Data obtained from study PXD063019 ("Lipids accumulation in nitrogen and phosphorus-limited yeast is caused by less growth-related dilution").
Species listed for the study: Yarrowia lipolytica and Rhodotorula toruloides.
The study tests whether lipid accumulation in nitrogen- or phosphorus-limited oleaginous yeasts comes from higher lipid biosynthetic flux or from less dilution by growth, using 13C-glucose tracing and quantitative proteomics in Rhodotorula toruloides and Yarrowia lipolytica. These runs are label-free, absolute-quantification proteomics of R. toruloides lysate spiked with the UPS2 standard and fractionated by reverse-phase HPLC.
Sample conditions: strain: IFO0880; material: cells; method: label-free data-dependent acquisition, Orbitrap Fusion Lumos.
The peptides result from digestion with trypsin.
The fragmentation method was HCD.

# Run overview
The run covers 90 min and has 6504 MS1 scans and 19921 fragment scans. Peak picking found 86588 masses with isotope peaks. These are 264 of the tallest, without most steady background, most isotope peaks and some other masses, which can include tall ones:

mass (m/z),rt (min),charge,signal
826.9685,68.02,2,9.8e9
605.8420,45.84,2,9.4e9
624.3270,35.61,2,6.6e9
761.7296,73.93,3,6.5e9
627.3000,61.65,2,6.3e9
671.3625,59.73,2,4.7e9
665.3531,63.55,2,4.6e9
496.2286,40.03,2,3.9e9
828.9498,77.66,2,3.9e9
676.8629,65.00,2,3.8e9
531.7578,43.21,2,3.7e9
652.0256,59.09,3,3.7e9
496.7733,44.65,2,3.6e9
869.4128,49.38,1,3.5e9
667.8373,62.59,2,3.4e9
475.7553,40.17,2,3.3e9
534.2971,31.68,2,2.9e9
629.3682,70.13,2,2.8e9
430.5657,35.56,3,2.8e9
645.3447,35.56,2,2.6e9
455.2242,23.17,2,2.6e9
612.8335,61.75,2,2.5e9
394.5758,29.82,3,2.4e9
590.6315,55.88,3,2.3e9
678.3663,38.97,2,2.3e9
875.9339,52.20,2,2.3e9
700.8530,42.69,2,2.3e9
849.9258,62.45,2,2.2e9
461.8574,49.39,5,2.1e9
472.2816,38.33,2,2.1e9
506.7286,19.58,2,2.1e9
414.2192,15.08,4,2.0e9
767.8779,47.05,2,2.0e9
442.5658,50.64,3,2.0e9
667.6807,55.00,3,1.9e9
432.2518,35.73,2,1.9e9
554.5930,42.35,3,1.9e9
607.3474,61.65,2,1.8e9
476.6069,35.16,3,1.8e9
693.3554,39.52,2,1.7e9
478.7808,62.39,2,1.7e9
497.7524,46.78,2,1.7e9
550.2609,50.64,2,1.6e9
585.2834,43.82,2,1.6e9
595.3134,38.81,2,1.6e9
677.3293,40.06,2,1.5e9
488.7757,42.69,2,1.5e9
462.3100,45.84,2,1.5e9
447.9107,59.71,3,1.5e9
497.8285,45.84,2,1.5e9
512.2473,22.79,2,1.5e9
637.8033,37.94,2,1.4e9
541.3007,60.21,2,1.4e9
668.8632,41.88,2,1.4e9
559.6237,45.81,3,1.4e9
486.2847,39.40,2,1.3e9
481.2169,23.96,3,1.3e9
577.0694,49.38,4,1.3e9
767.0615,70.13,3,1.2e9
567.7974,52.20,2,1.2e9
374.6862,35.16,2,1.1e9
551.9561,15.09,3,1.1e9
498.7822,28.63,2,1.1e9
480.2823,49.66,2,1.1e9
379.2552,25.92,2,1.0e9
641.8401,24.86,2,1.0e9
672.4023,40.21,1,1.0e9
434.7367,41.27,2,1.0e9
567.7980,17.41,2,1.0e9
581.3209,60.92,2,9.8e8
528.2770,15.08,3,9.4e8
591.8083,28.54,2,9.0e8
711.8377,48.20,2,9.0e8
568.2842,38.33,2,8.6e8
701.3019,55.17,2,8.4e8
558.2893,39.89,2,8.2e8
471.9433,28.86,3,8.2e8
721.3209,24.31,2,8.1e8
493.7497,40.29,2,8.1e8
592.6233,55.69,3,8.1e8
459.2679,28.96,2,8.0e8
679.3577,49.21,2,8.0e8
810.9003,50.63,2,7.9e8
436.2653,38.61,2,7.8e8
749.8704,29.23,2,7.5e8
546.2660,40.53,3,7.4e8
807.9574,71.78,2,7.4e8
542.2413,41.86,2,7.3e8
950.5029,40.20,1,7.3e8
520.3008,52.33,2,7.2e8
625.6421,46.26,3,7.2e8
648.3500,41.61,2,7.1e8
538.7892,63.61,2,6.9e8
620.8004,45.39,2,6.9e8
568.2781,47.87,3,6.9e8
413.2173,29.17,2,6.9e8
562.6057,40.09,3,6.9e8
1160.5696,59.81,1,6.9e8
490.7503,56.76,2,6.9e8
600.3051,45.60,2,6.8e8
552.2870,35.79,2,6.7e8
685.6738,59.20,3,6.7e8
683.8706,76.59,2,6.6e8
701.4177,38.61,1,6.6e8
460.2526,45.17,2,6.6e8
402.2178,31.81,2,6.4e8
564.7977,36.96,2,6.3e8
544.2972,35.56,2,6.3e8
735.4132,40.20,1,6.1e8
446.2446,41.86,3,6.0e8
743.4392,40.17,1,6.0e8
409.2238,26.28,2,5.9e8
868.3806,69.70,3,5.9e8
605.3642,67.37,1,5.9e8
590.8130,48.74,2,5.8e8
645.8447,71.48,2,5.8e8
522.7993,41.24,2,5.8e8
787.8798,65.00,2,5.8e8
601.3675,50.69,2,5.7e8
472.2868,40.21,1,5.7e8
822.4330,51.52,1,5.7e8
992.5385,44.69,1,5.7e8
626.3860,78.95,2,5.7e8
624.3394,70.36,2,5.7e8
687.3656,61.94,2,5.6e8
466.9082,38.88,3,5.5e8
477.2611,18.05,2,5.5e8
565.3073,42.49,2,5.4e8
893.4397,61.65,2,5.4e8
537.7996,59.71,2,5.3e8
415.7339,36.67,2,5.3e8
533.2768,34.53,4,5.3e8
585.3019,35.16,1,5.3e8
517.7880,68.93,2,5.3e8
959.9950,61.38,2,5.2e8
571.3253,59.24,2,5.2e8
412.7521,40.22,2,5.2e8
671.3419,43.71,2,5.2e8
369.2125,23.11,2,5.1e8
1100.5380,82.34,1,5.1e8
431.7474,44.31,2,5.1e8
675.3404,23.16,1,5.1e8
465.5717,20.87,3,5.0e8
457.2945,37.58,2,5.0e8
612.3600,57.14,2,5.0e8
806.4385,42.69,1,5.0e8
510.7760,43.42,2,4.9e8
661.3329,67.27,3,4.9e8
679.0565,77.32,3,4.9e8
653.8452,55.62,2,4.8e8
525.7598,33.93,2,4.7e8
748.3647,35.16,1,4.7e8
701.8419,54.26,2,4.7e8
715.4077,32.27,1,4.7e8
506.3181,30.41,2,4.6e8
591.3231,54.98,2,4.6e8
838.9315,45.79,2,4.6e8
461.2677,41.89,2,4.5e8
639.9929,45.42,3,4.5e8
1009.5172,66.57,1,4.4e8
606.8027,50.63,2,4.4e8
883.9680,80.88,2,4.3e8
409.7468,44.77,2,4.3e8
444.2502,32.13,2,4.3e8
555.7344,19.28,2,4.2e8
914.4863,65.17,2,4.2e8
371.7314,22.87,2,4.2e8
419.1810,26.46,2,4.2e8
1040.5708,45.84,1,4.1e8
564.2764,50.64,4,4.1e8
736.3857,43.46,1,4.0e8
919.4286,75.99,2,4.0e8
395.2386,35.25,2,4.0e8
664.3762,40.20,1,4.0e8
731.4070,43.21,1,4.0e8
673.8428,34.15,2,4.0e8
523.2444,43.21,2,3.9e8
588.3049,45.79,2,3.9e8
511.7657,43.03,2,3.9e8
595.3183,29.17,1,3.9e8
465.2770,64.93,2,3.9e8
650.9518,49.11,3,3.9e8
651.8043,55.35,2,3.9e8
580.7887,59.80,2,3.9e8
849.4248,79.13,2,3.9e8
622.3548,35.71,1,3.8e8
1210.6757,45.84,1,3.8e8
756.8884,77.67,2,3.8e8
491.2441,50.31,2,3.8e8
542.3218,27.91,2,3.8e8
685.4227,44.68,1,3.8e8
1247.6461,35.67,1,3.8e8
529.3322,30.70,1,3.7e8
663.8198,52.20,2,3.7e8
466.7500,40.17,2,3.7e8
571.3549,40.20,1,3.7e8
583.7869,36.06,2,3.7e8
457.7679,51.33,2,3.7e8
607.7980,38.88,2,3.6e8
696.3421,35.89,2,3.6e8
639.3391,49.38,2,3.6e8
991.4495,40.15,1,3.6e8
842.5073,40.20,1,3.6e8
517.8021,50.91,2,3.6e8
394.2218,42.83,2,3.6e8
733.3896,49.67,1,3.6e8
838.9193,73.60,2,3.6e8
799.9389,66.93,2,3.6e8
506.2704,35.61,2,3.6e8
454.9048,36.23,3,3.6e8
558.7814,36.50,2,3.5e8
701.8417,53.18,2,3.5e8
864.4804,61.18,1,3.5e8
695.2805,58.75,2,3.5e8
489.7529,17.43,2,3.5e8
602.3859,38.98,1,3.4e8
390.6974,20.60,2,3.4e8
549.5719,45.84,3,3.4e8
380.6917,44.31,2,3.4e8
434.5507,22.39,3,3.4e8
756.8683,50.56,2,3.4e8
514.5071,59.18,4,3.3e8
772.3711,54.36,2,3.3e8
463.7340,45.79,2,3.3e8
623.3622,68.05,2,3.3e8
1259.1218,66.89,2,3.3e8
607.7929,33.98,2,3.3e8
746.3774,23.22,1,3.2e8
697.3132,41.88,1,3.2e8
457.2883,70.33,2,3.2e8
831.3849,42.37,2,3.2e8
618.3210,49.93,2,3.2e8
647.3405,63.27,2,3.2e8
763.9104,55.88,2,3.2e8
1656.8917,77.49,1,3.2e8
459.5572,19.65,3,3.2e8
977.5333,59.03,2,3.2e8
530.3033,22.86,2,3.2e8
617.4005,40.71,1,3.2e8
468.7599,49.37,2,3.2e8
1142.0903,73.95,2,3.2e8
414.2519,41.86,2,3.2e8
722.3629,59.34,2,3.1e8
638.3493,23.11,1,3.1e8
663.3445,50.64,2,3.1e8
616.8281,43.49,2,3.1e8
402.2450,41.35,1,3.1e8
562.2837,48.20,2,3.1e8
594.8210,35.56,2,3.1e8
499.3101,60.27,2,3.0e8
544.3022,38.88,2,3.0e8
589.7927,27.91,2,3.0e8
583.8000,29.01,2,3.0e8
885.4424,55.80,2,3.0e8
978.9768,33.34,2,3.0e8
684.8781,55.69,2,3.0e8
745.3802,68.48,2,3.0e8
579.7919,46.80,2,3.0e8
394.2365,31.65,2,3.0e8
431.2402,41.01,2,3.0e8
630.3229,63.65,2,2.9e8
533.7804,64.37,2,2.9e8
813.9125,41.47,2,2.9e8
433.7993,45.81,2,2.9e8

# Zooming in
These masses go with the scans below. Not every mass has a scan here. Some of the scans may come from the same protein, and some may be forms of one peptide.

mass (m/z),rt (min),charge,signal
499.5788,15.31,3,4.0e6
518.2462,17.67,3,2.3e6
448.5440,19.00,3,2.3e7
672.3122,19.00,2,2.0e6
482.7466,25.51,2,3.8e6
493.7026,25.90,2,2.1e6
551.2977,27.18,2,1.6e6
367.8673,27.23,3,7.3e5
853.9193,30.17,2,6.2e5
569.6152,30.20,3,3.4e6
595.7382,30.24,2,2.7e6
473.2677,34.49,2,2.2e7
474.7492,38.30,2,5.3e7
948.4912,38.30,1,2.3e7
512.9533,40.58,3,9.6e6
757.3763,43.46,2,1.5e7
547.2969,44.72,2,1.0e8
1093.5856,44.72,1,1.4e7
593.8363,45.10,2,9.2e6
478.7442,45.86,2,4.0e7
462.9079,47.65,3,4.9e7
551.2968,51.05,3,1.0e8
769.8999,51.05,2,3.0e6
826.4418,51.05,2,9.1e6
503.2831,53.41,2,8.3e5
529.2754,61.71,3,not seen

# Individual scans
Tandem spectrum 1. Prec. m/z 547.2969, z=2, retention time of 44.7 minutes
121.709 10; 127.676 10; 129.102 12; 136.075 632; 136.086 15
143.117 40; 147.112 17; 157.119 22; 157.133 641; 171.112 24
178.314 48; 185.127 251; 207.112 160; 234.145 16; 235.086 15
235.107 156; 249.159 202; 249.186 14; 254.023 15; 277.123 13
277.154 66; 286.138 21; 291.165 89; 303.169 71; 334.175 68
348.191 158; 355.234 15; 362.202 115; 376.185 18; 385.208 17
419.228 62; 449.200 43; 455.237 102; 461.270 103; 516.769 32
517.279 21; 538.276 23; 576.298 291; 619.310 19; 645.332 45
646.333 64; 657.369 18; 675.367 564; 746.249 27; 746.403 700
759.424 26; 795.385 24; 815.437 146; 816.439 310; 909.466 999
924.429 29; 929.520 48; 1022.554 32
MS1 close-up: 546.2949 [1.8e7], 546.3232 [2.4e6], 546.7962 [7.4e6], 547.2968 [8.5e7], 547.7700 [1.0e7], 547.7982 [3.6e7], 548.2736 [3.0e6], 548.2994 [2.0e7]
What each peak is: 147.11 is y1, 234.15 is y2, 291.17 is y3, 362.20 is y4, 461.27 is y5, 576.30 is y6, 675.37 is y7, 746.40 is y8, 909.47 is y9, 455.24 is y9(2+), 1022.55 is y10, 185.13 is b2, 348.19 is b3, 419.23 is b4, 129.10 is y1-H2O, 157.13 is a2, 143.12 is int AV-CO, 171.11 is int AV, 207.11 is int YA-CO, 235.11 is int YA, 249.16 is int LY-CO, 277.15 is int LY, 286.14 is int AVD, 334.18 is int YAV, 385.21 is int AVDV, 449.20 is int YAVD, 136.08 is immonium Y
Possible peptides:
1. ALYAVDVAGSK (99%)
Protein: argininosuccinate lyase (Rt10032_c02g1096, A0A511K9S5)

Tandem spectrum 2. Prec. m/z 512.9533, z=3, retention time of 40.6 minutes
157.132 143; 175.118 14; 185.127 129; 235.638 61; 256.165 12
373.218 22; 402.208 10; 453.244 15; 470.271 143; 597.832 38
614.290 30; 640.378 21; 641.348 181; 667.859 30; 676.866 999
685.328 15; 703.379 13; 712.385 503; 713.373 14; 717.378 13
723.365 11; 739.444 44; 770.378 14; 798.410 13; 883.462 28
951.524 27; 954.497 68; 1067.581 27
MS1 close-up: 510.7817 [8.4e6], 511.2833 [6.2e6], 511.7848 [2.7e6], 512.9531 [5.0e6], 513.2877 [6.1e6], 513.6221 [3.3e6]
What each peak is: 175.12 is y1, 373.22 is y3, 470.27 is y4, 235.64 is y4(2+), 640.38 is y6, 739.44 is y7, 951.52 is y9, 597.83 is y11(2+), 641.35 is y12(2+), 676.87 is y13(2+), 712.39 is y14(2+), 185.13 is b2, 256.17 is b3, 798.41 is b8, 954.50 is b10, 1067.58 is b11, 453.24 is y4-NH3, 667.86 is y13-H2O(2+), 703.38 is y14-H2O(2+), 157.13 is a2, 402.21 is int ASSR
Possible peptides:
1. LAASSRPDVGLPPTR (99%)
Protein: DNA-directed RNA polymerase subunit (AAT19DRAFT_8942, A0A2T0AIQ4)

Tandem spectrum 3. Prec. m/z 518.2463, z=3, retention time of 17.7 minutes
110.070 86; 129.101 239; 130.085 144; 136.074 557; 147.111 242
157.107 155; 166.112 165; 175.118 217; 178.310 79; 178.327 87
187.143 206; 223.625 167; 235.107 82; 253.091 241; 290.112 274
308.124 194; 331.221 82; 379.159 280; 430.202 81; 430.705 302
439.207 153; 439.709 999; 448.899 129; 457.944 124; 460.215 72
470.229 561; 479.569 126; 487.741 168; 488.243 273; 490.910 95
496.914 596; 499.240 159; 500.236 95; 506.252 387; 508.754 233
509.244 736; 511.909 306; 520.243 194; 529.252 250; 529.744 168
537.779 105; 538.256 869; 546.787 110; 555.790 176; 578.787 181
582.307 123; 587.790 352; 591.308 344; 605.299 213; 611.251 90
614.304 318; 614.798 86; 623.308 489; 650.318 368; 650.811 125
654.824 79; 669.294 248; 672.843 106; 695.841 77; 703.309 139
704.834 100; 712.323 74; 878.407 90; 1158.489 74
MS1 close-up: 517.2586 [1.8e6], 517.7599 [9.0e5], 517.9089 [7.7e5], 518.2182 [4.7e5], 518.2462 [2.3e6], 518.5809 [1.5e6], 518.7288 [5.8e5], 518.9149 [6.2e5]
What each peak is: 175.12 is y1, 331.22 is y2, 166.11 is y2(2+), 223.63 is y3(2+), 538.26 is y9(2+), 587.79 is y10(2+), 623.31 is y11(2+), 704.83 is y12(2+), 470.23 is y12(3+), 499.24 is y13(3+), 308.12 is b3, 379.16 is b4, 878.41 is b8, 439.71 is b8(2+), 157.11 is y1-H2O, 506.25 is y9-CH4SO(2+), 529.25 is y9-H2O(2+), 529.74 is y9-NH3(2+), 555.79 is y10-CH4SO(2+), 578.79 is y10-H2O(2+), 591.31 is y11-CH4SO(2+), 614.30 is y11-H2O(2+), 614.80 is y11-NH3(2+), 672.84 is y12-CH4SO(2+), 695.84 is y12-H2O(2+), 290.11 is b3-H2O, 460.22 is b5-H2O, 430.71 is b8-H2O(2+), 496.91 is parent-CH4SO(3+), 235.11 is int YA, 136.07 is immonium Y
Possible peptides:
1. GSYAVPM[+15.9949]RGGDDRR (95%)
Protein: BY PROTMAP: gi|472582411|gb|EMS20097.1| transformer-SR ribonucleoprotein [Rhodosporidium toruloides NP11] gi|647402461|emb|CDR48717.1| RHTO0S19e03136g1_1 [Rhodosporidium toruloides] (FGENESH: predicted gene_13.265, A0A0K3CLN8)

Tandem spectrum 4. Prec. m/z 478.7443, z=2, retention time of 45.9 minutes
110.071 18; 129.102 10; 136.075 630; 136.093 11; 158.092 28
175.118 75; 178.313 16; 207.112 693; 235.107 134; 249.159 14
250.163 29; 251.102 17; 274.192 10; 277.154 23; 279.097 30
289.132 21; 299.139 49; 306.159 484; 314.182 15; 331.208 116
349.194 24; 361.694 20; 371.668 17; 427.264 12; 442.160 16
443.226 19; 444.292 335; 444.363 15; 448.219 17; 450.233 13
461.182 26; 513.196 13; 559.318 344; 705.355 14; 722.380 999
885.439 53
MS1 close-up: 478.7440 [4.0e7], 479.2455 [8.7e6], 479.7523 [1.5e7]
What each peak is: 175.12 is y1, 331.21 is y3, 444.29 is y4, 559.32 is y5, 722.38 is y6, 361.69 is y6(2+), 885.44 is y7, 443.23 is y7(2+), 235.11 is b2, 513.20 is b4, 158.09 is y1-NH3, 314.18 is y3-NH3, 427.26 is y4-NH3, 705.36 is y6-NH3, 207.11 is a2, 251.10 is int YD-CO, 279.10 is int YD, 442.16 is int YYD, 136.08 is immonium Y
Possible peptides:
1. AYYDLGVR (99%)
Protein: Dipeptidase (RHTO0S_01e13234g, A0A061AMW1)

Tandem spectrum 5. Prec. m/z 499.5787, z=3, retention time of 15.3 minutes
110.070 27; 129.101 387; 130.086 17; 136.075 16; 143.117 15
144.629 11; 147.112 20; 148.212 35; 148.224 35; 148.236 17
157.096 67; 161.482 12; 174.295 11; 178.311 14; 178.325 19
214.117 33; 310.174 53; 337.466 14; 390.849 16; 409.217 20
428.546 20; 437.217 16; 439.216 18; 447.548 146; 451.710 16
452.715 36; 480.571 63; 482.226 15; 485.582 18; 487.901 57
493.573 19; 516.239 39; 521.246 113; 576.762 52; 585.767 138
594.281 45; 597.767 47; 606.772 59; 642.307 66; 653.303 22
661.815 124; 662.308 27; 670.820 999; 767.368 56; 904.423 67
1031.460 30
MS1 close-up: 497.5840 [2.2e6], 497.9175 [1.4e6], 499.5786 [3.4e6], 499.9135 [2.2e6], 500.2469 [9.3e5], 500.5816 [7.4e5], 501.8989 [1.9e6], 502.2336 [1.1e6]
What each peak is: 147.11 is y1, 310.17 is y2, 439.22 is y3, 767.37 is y6, 904.42 is y7, 452.72 is y7(2+), 521.25 is y8(2+), 585.77 is y9(2+), 642.31 is y10(2+), 670.82 is y11(2+), 447.55 is y11(3+), 480.57 is y12(3+), 157.10 is b2, 214.12 is b3, 594.28 is b11(2+), 130.09 is y1-NH3, 576.76 is y9-H2O(2+), 661.82 is y11-H2O(2+), 662.31 is y11-NH3(2+), 129.10 is a2, 493.57 is parent-H2O(3+), 110.07 is immonium H, 136.08 is immonium Y
Possible peptides:
1. GVGLEHHGRDEYK (99%)
Protein: DNA-directed RNA polymerase subunit (AAT19DRAFT_8942, A0A2T0AIQ4)

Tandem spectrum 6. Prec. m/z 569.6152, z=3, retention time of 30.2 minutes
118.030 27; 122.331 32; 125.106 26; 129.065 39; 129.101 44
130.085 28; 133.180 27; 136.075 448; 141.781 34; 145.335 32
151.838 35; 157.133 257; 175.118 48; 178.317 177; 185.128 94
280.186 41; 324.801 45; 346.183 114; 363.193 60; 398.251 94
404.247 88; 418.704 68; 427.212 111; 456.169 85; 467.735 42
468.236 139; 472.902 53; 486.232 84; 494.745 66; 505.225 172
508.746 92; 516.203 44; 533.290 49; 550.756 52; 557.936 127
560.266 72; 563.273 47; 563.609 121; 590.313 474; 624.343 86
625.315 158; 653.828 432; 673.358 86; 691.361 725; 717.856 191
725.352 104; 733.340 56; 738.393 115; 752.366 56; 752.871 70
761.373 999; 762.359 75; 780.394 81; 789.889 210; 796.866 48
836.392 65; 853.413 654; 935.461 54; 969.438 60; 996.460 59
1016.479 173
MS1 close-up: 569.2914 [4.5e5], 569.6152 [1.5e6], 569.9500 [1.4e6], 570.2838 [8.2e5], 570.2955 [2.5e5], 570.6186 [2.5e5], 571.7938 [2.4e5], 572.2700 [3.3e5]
What each peak is: 404.25 is y4, 533.29 is y5, 590.31 is y6, 691.36 is y7, 346.18 is y7(2+), 969.44 is y9, 733.34 is y13(2+), 789.89 is y14(2+), 129.07 is b2, 398.25 is b4, 624.34 is b6, 738.39 is b7, 853.41 is b8, 427.21 is b8(2+), 1016.48 is b9, 508.75 is b9(2+), 129.10 is y1-H2O, 130.09 is y1-NH3, 673.36 is y7-H2O, 836.39 is b8-NH3, 418.70 is b8-NH3(2+), 550.76 is b10-NH3(2+), 563.61 is parent-H2O(3+), 157.13 is int AL-CO, 185.13 is int AL, 456.17 is int PEND, 136.08 is immonium Y
Possible peptides:
1. GALRPENDYTGEGTVK (99%)
Protein: DNA-directed RNA polymerase subunit (AAT19DRAFT_8942, A0A2T0AIQ4)

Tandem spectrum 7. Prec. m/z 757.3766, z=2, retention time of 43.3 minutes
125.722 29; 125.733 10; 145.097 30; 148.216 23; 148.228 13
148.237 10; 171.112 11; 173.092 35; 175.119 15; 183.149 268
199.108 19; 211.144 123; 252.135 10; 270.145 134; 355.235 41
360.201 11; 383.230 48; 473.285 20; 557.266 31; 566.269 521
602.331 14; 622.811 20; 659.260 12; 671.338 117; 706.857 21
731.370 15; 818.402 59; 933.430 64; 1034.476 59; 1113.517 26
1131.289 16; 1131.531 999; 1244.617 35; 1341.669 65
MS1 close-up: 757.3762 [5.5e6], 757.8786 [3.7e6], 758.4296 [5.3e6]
What each peak is: 175.12 is y1, 360.20 is y3, 473.29 is y4, 602.33 is y5, 731.37 is y6, 818.40 is y7, 933.43 is y8, 1034.48 is y9, 1131.53 is y10, 566.27 is y10(2+), 1244.62 is y11, 622.81 is y11(2+), 1341.67 is y12, 671.34 is y12(2+), 706.86 is y13(2+), 173.09 is b2, 270.15 is b3, 383.23 is b4, 1113.52 is y10-H2O, 557.27 is y10-H2O(2+), 252.14 is b3-H2O, 145.10 is a2, 355.24 is a4, 171.11 is int LG, 183.15 is int PI-CO, 199.11 is int PT, 211.14 is int PI
Possible peptides:
1. TAPIPTDSEELGQR (99%)
Protein: DNA-directed RNA polymerase subunit beta (FGENESH: predicted gene_5.606, A0A0K3CF98)

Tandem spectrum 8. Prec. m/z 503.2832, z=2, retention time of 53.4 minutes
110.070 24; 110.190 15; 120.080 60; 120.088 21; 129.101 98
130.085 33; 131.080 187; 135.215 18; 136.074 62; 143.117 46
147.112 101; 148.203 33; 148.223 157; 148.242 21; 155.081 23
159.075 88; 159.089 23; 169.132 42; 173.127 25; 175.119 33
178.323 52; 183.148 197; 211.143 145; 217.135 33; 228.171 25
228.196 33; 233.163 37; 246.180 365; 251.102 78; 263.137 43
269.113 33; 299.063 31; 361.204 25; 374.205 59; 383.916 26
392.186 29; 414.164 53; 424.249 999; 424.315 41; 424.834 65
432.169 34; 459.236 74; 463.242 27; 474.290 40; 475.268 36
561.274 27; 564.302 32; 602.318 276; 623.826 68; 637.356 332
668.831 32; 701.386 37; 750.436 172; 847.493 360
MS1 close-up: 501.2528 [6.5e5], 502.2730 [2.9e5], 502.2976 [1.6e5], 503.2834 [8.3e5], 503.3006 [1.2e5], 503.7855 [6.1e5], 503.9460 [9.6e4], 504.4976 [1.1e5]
What each peak is: 147.11 is y1, 246.18 is y2, 361.20 is y3, 474.29 is y4, 637.36 is y5, 750.44 is y6, 847.49 is y7, 424.25 is y7(2+), 159.08 is b2, 129.10 is y1-H2O, 130.09 is y1-NH3, 228.17 is y2-H2O, 131.08 is a2, 183.15 is int PL-CO, 211.14 is int PL, 374.21 is int PLY, 602.32 is int PLYID, 701.39 is int PLYIDV, 136.07 is immonium Y
Possible peptides:
1. SAPLYIDVK (99%)
Protein: DNA-directed RNA polymerase subunit beta (FGENESH: predicted gene_5.606, A0A0K3CF98)

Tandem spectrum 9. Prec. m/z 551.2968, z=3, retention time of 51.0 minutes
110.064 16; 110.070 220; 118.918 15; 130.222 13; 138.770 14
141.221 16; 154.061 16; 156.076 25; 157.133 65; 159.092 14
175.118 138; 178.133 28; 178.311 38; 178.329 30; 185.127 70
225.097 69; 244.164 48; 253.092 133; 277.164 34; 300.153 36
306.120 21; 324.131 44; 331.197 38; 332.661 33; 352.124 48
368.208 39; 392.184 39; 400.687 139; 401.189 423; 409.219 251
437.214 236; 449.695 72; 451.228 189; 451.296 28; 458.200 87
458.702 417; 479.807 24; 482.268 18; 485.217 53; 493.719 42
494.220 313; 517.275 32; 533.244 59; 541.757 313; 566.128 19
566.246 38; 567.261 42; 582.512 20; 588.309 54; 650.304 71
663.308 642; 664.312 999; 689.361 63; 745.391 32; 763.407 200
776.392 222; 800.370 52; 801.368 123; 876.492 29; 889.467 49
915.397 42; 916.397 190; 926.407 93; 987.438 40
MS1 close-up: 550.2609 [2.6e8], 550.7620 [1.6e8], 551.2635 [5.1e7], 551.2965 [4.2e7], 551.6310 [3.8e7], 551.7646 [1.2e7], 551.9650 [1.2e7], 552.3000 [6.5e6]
What each peak is: 244.16 is y2, 331.20 is y3, 517.28 is y4, 588.31 is y5, 689.36 is y6, 776.39 is y7, 889.47 is y8, 763.41 is b8, 876.49 is b9, 482.27 is b10(2+), 745.39 is b8-H2O, 110.07 is immonium H, 159.09 is immonium W
Possible peptides:
1. LPGHTGTVISTAWSPK (90%)
Protein: Putative subunit of the heterotrimeric G protein (AAT19DRAFT_16141, A0A2T0A5V4)

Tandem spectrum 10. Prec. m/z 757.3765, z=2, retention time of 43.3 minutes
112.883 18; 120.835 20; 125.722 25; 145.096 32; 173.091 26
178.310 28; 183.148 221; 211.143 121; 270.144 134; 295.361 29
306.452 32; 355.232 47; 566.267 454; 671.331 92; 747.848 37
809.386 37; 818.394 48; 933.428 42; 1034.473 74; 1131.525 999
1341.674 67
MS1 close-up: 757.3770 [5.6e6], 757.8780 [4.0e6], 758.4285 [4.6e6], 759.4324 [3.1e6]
Same precursor as scan 7 and at about the same time. The peaks in common include that scan's b3, y7, y8, y9, y10, y10(2+), y12 and y12(2+).
What each peak is: 818.39 is y7, 933.43 is y8, 1034.47 is y9, 1131.53 is y10, 566.27 is y10(2+), 1341.67 is y12, 671.33 is y12(2+), 173.09 is b2, 270.14 is b3, 145.10 is a2, 183.15 is int PI-CO, 211.14 is int PI
Possible peptides:
1. TAPIPTDSEELGQR (90%)
Protein: DNA-directed RNA polymerase subunit beta (FGENESH: predicted gene_5.606, A0A0K3CF98)

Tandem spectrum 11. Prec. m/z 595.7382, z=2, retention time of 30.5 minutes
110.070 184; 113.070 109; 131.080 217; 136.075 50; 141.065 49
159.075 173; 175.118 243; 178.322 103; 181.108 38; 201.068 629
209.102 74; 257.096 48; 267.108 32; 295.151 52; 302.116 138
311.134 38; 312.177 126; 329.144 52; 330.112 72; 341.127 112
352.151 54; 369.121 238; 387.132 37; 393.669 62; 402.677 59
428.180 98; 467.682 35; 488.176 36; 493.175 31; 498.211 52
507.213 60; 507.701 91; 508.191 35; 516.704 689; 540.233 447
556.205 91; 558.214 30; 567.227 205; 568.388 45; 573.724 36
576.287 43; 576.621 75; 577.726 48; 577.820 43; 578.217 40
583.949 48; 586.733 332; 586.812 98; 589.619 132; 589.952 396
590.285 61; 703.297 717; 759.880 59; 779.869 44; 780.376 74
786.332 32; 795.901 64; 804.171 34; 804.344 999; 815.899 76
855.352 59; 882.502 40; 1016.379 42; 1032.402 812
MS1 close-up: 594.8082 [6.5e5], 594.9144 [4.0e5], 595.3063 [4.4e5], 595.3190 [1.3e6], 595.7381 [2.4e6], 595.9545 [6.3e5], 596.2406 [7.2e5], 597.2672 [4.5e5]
What each peak is: 175.12 is y1, 312.18 is y2, 540.23 is y3, 703.30 is y4, 352.15 is y4(2+), 804.34 is y5, 402.68 is y5(2+), 1032.40 is y6, 516.70 is y6(2+), 567.23 is y7(2+), 159.08 is b2, 387.13 is b3, 488.18 is b4, 295.15 is y2-NH3, 786.33 is y5-H2O, 393.67 is y5-H2O(2+), 507.70 is y6-H2O(2+), 508.19 is y6-NH3(2+), 141.07 is b2-H2O, 369.12 is b3-H2O, 131.08 is a2, 586.73 is parent-H2O(2+), 302.12 is int TC[+125.0477]-CO, 330.11 is int TC[+125.0477], 493.18 is int C[+125.0477]TY, 110.07 is immonium H, 136.08 is immonium Y
Possible peptides:
1. GTC[+125.0477]TYC[+125.0477]HR (99%)
Protein: DNA-directed RNA polymerase subunit (AAT19DRAFT_8942, A0A2T0AIQ4)

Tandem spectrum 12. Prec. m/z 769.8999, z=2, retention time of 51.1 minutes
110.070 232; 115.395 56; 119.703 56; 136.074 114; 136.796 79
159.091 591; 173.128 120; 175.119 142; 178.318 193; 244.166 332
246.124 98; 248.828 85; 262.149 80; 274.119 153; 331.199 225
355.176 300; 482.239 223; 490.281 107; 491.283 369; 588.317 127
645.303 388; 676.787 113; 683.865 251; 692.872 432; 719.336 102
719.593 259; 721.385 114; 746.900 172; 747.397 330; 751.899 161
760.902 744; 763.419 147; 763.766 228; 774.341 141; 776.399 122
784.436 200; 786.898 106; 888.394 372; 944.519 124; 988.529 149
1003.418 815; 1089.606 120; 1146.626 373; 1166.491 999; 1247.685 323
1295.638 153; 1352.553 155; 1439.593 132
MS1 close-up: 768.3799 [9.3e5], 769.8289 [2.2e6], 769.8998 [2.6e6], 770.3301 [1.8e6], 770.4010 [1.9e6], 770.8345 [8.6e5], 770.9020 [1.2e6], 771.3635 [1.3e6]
Compared with scan 9, this peptide measures about 113.08 Da lighter. The two peak together, so the shorter may have broken off the longer in the ion source. Shared peaks include that scan's y2, y3, y5 and y7. Moved by the same mass: scan 9's b9 to 763.42 (b8 here).
What each peak is: 244.17 is y2, 331.20 is y3, 588.32 is y5, 776.40 is y7, 1089.61 is y10, 1146.63 is y11, 1247.69 is y12, 692.87 is y13(2+), 721.39 is y14(2+), 763.42 is b8, 1295.64 is b13, 683.87 is y13-H2O(2+), 760.90 is parent-H2O(2+), 110.07 is immonium H, 159.09 is immonium W
Possible peptides:
1. PGHTGTVISTAWSPK (99%)
Protein: Putative subunit of the heterotrimeric G protein (AAT19DRAFT_16141, A0A2T0A5V4)

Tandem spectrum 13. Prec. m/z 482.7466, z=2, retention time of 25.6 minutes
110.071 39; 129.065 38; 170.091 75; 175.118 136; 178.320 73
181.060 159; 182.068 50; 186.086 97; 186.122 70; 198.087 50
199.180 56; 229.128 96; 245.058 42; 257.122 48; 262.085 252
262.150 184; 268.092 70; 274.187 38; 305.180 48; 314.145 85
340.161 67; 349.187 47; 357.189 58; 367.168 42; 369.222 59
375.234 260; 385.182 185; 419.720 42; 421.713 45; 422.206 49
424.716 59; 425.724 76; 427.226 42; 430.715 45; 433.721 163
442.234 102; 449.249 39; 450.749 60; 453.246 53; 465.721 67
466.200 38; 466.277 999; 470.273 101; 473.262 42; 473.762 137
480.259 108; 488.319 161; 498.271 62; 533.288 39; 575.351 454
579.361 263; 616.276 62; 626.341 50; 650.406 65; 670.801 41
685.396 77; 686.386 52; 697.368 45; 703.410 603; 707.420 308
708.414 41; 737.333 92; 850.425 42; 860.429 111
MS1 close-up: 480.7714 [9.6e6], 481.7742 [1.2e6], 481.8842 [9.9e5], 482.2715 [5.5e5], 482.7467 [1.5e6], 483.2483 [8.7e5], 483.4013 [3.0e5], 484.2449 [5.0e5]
What each peak is: 175.12 is y1, 262.15 is y2, 375.23 is y3, 488.32 is y4, 575.35 is y5, 703.41 is y6, 425.72 is y7(2+), 262.09 is b2, 685.40 is y6-H2O, 686.39 is y6-NH3, 198.09 is b2-CH4SO, 245.06 is b2-NH3, 450.75 is parent-CH4SO(2+)
Possible peptides:
1. NM[+15.9949]QSIISR (99%)
Protein: DNA-directed RNA polymerase subunit (AAT19DRAFT_8942, A0A2T0AIQ4)

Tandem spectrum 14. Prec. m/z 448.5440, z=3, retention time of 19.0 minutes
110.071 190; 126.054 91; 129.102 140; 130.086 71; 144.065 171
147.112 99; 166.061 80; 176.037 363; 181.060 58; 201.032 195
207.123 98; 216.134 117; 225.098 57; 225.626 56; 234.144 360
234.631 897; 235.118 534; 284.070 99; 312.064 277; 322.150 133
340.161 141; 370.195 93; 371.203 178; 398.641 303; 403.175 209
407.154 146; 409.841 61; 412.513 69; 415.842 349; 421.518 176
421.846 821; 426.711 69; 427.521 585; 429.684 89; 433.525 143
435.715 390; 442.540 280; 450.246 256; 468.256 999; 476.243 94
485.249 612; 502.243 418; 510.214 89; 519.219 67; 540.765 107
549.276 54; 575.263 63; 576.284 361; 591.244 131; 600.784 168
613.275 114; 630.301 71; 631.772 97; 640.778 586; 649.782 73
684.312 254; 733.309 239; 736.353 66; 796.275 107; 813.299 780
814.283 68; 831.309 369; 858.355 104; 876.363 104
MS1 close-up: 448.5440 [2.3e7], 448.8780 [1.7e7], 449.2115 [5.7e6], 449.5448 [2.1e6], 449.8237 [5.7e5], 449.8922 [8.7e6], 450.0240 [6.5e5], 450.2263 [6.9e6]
What each peak is: 147.11 is y1, 234.14 is y2, 371.20 is y3, 468.26 is y4, 234.63 is y4(2+), 370.20 is y6(2+), 129.10 is y1-H2O, 130.09 is y1-NH3, 216.13 is y2-H2O, 450.25 is y4-H2O, 225.63 is y4-H2O(2+), 322.15 is int PHS, 110.07 is immonium H
Possible peptides:
1. C[+125.0477]QVM[+15.9949]RDPHSK via the M+2 peak (90%)
Protein: BY PROTMAP: gi|472582411|gb|EMS20097.1| transformer-SR ribonucleoprotein [Rhodosporidium toruloides NP11] gi|647402461|emb|CDR48717.1| RHTO0S19e03136g1_1 [Rhodosporidium toruloides] (FGENESH: predicted gene_13.265, A0A0K3CLN8)

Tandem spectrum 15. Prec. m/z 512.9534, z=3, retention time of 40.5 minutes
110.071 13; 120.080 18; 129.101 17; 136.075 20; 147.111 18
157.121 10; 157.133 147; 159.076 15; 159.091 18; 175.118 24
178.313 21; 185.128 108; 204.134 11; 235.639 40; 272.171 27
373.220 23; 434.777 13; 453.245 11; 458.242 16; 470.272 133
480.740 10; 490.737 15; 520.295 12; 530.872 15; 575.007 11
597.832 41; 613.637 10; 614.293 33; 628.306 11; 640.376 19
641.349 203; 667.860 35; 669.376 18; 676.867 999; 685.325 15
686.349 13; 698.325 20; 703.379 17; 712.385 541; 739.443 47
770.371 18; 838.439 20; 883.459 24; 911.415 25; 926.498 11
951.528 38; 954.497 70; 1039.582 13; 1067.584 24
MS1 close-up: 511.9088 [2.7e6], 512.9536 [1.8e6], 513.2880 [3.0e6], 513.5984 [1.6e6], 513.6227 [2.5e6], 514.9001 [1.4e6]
The same precursor as scan 2 and at about the same time. The peaks in common include scan 2's y4(2+), y6, y7, y9, y11(2+), y12(2+), y13(2+) and y14(2+).
What each peak is: 175.12 is y1, 373.22 is y3, 470.27 is y4, 235.64 is y4(2+), 640.38 is y6, 739.44 is y7, 951.53 is y9, 597.83 is y11(2+), 641.35 is y12(2+), 676.87 is y13(2+), 712.39 is y14(2+), 185.13 is b2, 954.50 is b10, 1067.58 is b11, 453.25 is y4-NH3, 667.86 is y13-H2O(2+), 703.38 is y14-H2O(2+), 157.13 is a2, 926.50 is a10, 1039.58 is a11, 159.08 is int AS
Possible peptides:
1. LAASSRPDVGLPPTR (99%)
Protein: DNA-directed RNA polymerase subunit (AAT19DRAFT_8942, A0A2T0AIQ4)

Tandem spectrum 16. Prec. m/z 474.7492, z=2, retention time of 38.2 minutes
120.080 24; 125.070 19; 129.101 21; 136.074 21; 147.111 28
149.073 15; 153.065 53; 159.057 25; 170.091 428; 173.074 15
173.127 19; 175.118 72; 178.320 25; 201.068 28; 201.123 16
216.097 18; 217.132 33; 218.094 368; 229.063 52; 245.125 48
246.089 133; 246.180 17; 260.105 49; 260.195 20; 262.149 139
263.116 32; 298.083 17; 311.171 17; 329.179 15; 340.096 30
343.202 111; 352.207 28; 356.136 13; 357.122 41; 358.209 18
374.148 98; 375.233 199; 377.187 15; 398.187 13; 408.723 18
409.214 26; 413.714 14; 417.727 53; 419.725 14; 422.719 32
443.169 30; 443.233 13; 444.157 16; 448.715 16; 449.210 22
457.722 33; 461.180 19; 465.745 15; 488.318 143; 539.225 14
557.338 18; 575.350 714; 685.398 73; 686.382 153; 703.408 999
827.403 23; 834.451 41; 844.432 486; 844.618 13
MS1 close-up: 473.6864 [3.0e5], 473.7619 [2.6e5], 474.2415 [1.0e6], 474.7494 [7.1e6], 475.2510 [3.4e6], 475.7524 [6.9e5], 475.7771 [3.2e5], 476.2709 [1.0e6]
Relative to scan 13, the neutral mass is about 15.99 Da lighter. The peaks in common include scan 13's y1, y2, y3, y4, y5 and y6. Shifted by that mass, divided by the ion's charge: that scan's b2 to 246.09, y7(2+) to 417.73.
What each peak is: 175.12 is y1, 262.15 is y2, 375.23 is y3, 488.32 is y4, 575.35 is y5, 703.41 is y6, 352.21 is y6(2+), 834.45 is y7, 417.73 is y7(2+), 246.09 is b2, 374.15 is b3, 461.18 is b4, 245.13 is y2-NH3, 358.21 is y3-NH3, 557.34 is y5-H2O, 685.40 is y6-H2O, 686.38 is y6-NH3, 343.20 is y6-H2O(2+), 408.72 is y7-H2O(2+), 409.21 is y7-NH3(2+), 229.06 is b2-NH3, 356.14 is b3-H2O, 357.12 is b3-NH3, 443.17 is b4-H2O, 444.16 is b4-NH3, 218.09 is a2, 465.75 is parent-H2O(2+), 173.13 is int SI-CO, 201.12 is int SI, 216.10 is int QS, 260.11 is int MQ, 311.17 is int QSI-H2O, 329.18 is int QSI
Possible peptides:
1. NMQSIISR (99%)
Protein: DNA-directed RNA polymerase subunit (AAT19DRAFT_8942, A0A2T0AIQ4)

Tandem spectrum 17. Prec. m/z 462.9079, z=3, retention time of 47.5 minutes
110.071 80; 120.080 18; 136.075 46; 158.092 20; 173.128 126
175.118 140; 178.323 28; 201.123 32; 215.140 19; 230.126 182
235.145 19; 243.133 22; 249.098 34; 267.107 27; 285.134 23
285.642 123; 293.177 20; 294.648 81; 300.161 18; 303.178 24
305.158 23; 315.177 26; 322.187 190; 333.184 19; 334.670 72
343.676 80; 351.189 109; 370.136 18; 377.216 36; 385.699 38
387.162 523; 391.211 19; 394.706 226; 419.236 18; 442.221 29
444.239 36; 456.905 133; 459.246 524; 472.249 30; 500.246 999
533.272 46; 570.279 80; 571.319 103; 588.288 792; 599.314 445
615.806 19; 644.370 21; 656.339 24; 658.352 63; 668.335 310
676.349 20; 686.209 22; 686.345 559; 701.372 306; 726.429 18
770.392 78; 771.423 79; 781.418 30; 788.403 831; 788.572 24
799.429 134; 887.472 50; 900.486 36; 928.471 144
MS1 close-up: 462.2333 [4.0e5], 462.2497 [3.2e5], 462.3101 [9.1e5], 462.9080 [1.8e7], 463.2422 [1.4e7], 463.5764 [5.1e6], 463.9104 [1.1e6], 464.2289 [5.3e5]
What each peak is: 175.12 is y1, 322.19 is y2, 459.25 is y3, 230.13 is y3(2+), 588.29 is y4, 294.65 is y4(2+), 701.37 is y5, 351.19 is y5(2+), 788.40 is y6, 394.71 is y6(2+), 887.47 is y7, 444.24 is y7(2+), 615.81 is y10(2+), 387.16 is b3, 500.25 is b4, 599.31 is b5, 300.16 is b5(2+), 686.35 is b6, 343.68 is b6(2+), 799.43 is b7, 928.47 is b8, 533.27 is b9(2+), 158.09 is y1-NH3, 305.16 is y2-NH3, 442.22 is y3-NH3, 570.28 is y4-H2O, 285.64 is y4-H2O(2+), 770.39 is y6-H2O, 385.70 is y6-H2O(2+), 370.14 is b3-NH3, 668.34 is b6-H2O, 334.67 is b6-H2O(2+), 781.42 is b7-H2O, 391.21 is b7-H2O(2+), 472.25 is a4, 571.32 is a5, 658.35 is a6, 456.91 is parent-H2O(3+), 173.13 is int SI-CO, 201.12 is int SI, 215.14 is int IE-CO, 243.13 is int IE, 249.10 is int EH-H2O, 267.11 is int EH, 285.13 is int HF, 110.07 is immonium H, 120.08 is immonium F
Possible peptides:
1. RDDLVSIEHFR (99%)
Protein: DNA-directed RNA polymerase subunit (AAT19DRAFT_8942, A0A2T0AIQ4)

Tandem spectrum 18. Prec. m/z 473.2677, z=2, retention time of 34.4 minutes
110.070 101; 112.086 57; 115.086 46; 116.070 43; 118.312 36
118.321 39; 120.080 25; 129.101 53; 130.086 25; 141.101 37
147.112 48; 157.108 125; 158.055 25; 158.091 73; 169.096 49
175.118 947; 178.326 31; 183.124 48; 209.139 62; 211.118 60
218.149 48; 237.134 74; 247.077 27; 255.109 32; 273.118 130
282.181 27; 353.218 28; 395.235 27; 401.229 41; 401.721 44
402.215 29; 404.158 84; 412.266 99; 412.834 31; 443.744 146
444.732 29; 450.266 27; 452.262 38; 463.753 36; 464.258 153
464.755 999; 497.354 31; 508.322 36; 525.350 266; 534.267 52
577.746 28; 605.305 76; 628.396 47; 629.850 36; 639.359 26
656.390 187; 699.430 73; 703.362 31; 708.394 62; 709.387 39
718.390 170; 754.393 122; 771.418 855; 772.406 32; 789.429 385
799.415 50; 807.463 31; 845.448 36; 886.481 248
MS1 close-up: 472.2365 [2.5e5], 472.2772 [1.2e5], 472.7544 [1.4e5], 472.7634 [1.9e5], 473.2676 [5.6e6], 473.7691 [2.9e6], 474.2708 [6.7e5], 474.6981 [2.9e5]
What each peak is: 175.12 is y1, 534.27 is y4, 605.31 is y5, 718.39 is y6, 789.43 is y7, 412.27 is b4, 525.35 is b5, 656.39 is b6, 771.42 is b7, 157.11 is y1-H2O, 158.09 is y1-NH3, 273.12 is y2-NH3, 404.16 is y3-NH3, 772.41 is y7-NH3, 211.12 is b2-NH3, 395.24 is b4-NH3, 508.32 is b5-NH3, 639.36 is b6-NH3, 754.39 is b7-NH3, 497.35 is a5, 628.40 is a6, 464.26 is parent-H2O(2+), 464.76 is parent-NH3(2+), 247.08 is int MD, 112.09 is immonium R-NH3
Possible peptides:
1. RALALMDR (99%)
Protein: Dipeptidase (RHTO0S_01e13234g, A0A061AMW1)

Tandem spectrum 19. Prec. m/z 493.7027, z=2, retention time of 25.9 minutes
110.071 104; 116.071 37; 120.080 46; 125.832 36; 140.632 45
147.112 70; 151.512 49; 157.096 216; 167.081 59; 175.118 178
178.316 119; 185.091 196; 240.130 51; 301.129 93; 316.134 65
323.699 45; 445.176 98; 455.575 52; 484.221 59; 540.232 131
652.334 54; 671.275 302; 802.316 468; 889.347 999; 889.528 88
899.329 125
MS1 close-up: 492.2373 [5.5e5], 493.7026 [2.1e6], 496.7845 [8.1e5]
What each peak is: 175.12 is y1, 540.23 is y3, 671.28 is y4, 802.32 is y5, 889.35 is y6, 445.18 is y6(2+), 185.09 is b2, 316.13 is b3, 167.08 is b2-H2O, 157.10 is a2, 110.07 is immonium H
Possible peptides:
1. PSMMC[+125.0477]HR (99%)
Protein: DNA-directed RNA polymerase subunit (AAT19DRAFT_8942, A0A2T0AIQ4)

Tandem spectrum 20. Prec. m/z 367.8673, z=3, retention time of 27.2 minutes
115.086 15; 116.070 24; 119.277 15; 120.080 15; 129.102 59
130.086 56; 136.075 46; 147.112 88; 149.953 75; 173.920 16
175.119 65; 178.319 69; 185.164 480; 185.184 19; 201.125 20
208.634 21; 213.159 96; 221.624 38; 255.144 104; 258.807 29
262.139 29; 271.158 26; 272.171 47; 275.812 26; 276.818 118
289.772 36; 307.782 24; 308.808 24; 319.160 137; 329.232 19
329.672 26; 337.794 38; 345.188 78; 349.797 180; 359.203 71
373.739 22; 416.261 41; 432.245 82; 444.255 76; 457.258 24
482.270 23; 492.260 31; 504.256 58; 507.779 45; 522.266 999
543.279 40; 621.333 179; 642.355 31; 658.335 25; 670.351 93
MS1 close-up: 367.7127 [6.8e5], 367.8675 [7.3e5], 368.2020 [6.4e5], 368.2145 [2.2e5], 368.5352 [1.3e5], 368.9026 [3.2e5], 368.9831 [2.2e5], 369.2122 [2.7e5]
What each peak is: 147.11 is y1, 262.14 is y2, 319.16 is y3, 432.25 is y4, 658.34 is y6, 329.67 is y6(2+), 457.26 is y8(2+), 507.78 is y9(2+), 345.19 is b3, 444.26 is b4, 271.16 is b5(2+), 670.35 is b6, 129.10 is y1-H2O, 130.09 is y1-NH3, 543.28 is y5-H2O, 416.26 is a4, 642.36 is a6, 482.27 is int RVPE
Possible peptides:
1. STRVPEIGDK (99%)
Protein: DNA-directed RNA polymerase subunit beta (FGENESH: predicted gene_5.606, A0A0K3CF98)

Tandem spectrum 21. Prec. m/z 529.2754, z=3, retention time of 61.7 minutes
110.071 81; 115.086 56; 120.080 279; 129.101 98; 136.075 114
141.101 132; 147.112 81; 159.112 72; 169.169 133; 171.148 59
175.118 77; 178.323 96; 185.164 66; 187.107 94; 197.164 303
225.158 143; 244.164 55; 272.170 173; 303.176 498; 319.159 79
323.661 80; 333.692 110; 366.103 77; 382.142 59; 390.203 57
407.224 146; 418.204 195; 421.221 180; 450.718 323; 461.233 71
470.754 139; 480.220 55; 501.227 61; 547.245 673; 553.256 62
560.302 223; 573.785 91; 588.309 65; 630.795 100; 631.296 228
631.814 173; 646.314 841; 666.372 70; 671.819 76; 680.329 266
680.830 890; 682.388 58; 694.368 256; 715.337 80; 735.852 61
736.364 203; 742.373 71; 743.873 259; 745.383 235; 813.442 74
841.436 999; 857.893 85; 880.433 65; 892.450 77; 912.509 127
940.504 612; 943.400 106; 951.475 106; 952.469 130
What each peak is: 175.12 is y1, 303.18 is y2, 418.20 is y3, 547.25 is y4, 646.31 is y5, 323.66 is y5(2+), 745.38 is y6, 892.45 is y7, 743.87 is y11(2+), 694.37 is b5, 841.44 is b6, 421.22 is b6(2+), 940.50 is b7, 470.75 is b7(2+), 666.37 is a5, 813.44 is a6, 912.51 is a7, 120.08 is immonium F
Possible peptides:
1. VC[+125.0477]RPLFVVEDQR (99%)
Protein: DNA-directed RNA polymerase subunit beta (FGENESH: predicted gene_5.606, A0A0K3CF98)

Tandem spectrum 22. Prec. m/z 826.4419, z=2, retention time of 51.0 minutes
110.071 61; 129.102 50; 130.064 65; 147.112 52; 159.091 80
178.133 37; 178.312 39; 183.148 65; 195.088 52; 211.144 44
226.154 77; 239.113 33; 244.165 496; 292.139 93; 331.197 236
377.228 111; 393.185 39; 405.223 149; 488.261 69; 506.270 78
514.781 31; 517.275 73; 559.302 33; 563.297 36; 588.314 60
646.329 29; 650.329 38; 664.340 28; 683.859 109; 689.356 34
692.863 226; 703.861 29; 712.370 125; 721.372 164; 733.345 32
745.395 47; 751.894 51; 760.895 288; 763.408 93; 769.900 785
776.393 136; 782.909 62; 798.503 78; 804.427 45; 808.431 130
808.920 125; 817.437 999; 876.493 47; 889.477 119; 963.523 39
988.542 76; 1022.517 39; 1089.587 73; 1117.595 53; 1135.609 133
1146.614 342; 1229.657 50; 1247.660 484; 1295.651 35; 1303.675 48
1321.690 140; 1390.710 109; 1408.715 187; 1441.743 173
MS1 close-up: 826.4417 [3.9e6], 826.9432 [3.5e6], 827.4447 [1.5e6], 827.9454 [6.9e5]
Same neutral mass as scan 9, in a different charge state and at about the same time. Recurring here: that scan's b9, y2, y3, y4, y5, y6, y7 and y8.
What each peak is: 147.11 is y1, 244.17 is y2, 331.20 is y3, 517.28 is y4, 588.31 is y5, 689.36 is y6, 776.39 is y7, 889.48 is y8, 988.54 is y9, 1089.59 is y10, 1146.61 is y11, 1247.66 is y12, 692.86 is y13(2+), 1441.74 is y14, 721.37 is y14(2+), 769.90 is y15(2+), 211.14 is b2, 405.22 is b4, 506.27 is b5, 563.30 is b6, 664.34 is b7, 763.41 is b8, 876.49 is b9, 963.52 is b10, 1135.61 is b12, 1321.69 is b13, 1408.72 is b14, 129.10 is y1-H2O, 226.15 is y2-H2O, 1229.66 is y12-H2O, 683.86 is y13-H2O(2+), 712.37 is y14-H2O(2+), 760.90 is y15-H2O(2+), 488.26 is b5-H2O, 646.33 is b7-H2O, 745.40 is b8-H2O, 1117.60 is b12-H2O, 559.30 is b12-H2O(2+), 1303.68 is b13-H2O, 1390.71 is b14-H2O, 183.15 is a2, 377.23 is a4, 817.44 is parent-H2O(2+), 195.09 is int GH, 239.11 is int HT, 292.14 is int PGH, 393.19 is int PGHT, 110.07 is immonium H, 159.09 is immonium W
Possible peptides:
1. LPGHTGTVISTAWSPK (99%)
Protein: Putative subunit of the heterotrimeric G protein (AAT19DRAFT_16141, A0A2T0A5V4)

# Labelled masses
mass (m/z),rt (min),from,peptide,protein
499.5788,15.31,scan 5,GVGLEHHGRDEYK,DNA-directed RNA polymerase subunit (A0A2T0AIQ4)
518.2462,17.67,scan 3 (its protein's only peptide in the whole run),GSYAVPM[+15.9949]RGGDDRR,BY PROTMAP: gi|472582411|gb|EMS20097.1| transformer-SR ribonucleoprotein [Rhodosporidium toruloides NP11] gi|647402461|emb|CDR48717.1| RHTO0S19e03136g1_1 [Rhodosporidium toruloides] (A0A0K3CLN8) (rests on one peptide)
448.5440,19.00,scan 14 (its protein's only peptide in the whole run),C[+125.0477]QVM[+15.9949]RDPHSK via the M+2 peak,BY PROTMAP: gi|472582411|gb|EMS20097.1| transformer-SR ribonucleoprotein [Rhodosporidium toruloides NP11] gi|647402461|emb|CDR48717.1| RHTO0S19e03136g1_1 [Rhodosporidium toruloides] (A0A0K3CLN8) (rests on one peptide)
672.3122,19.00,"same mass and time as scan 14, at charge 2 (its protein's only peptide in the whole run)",C[+125.0477]QVM[+15.9949]RDPHSK via the M+2 peak,BY PROTMAP: gi|472582411|gb|EMS20097.1| transformer-SR ribonucleoprotein [Rhodosporidium toruloides NP11] gi|647402461|emb|CDR48717.1| RHTO0S19e03136g1_1 [Rhodosporidium toruloides] (A0A0K3CLN8) (rests on one peptide)
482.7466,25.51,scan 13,NM[+15.9949]QSIISR,DNA-directed RNA polymerase subunit (A0A2T0AIQ4)
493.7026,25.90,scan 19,PSMMC[+125.0477]HR,DNA-directed RNA polymerase subunit (A0A2T0AIQ4)
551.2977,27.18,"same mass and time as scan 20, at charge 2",STRVPEIGDK,DNA-directed RNA polymerase subunit beta (A0A0K3CF98)
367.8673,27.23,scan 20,STRVPEIGDK,DNA-directed RNA polymerase subunit beta (A0A0K3CF98)
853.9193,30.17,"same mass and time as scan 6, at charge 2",GALRPENDYTGEGTVK,DNA-directed RNA polymerase subunit (A0A2T0AIQ4)
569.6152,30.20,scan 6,GALRPENDYTGEGTVK,DNA-directed RNA polymerase subunit (A0A2T0AIQ4)
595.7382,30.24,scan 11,GTC[+125.0477]TYC[+125.0477]HR,DNA-directed RNA polymerase subunit (A0A2T0AIQ4)
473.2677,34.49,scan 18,RALALMDR,Dipeptidase (A0A061AMW1)
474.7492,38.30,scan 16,NMQSIISR,DNA-directed RNA polymerase subunit (A0A2T0AIQ4)
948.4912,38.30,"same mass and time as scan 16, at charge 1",NMQSIISR,DNA-directed RNA polymerase subunit (A0A2T0AIQ4)
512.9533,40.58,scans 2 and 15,LAASSRPDVGLPPTR,DNA-directed RNA polymerase subunit (A0A2T0AIQ4)
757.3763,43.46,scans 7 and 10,TAPIPTDSEELGQR,DNA-directed RNA polymerase subunit beta (A0A0K3CF98)
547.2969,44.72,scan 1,ALYAVDVAGSK,argininosuccinate lyase (A0A511K9S5)
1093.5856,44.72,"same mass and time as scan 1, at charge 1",ALYAVDVAGSK,argininosuccinate lyase (A0A511K9S5)
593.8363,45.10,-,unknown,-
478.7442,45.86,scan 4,AYYDLGVR,Dipeptidase (A0A061AMW1)
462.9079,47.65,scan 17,RDDLVSIEHFR,DNA-directed RNA polymerase subunit (A0A2T0AIQ4)
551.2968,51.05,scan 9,LPGHTGTVISTAWSPK,Putative subunit of the heterotrimeric G protein (A0A2T0A5V4)
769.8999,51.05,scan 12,PGHTGTVISTAWSPK,Putative subunit of the heterotrimeric G protein (A0A2T0A5V4)
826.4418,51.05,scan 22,LPGHTGTVISTAWSPK,Putative subunit of the heterotrimeric G protein (A0A2T0A5V4)
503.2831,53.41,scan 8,SAPLYIDVK,DNA-directed RNA polymerase subunit beta (A0A0K3CF98)
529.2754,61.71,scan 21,VC[+125.0477]RPLFVVEDQR,DNA-directed RNA polymerase subunit beta (A0A0K3CF98)

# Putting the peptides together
- Scans 2, 5, 6, 11, 13, 15, 16, 17 and 19: 7 peptides of DNA-directed RNA polymerase subunit (AAT19DRAFT_8942, A0A2T0AIQ4). These scans cover residues 101-108, 203-215, 644-658, 687-693, 787-802, 1164-1171 and 1255-1265 of its 1782 residues.
- Scans 3 and 14: 2 peptides of BY PROTMAP: gi|472582411|gb|EMS20097.1| transformer-SR ribonucleoprotein [Rhodosporidium toruloides NP11] gi|647402461|emb|CDR48717.1| RHTO0S19e03136g1_1 [Rhodosporidium toruloides] (FGENESH: predicted gene_13.265, A0A0K3CLN8). These scans cover residues 90-99 and 225-238 of its 265 residues.
- Scans 4 and 18: 2 peptides of Dipeptidase (RHTO0S_01e13234g, A0A061AMW1). These scans cover residues 68-75 and 214-221 of its 476 residues.
- Scans 7, 8, 10, 20 and 21: 4 peptides of DNA-directed RNA polymerase subunit beta (FGENESH: predicted gene_5.606, A0A0K3CF98). These scans cover residues 146-154, 657-668, 937-950 and 992-1001 of its 1254 residues.
- Scans 9, 12 and 22: 2 peptides of Putative subunit of the heterotrimeric G protein (AAT19DRAFT_16141, A0A2T0A5V4). These scans cover residues 361-376 of its 397 residues.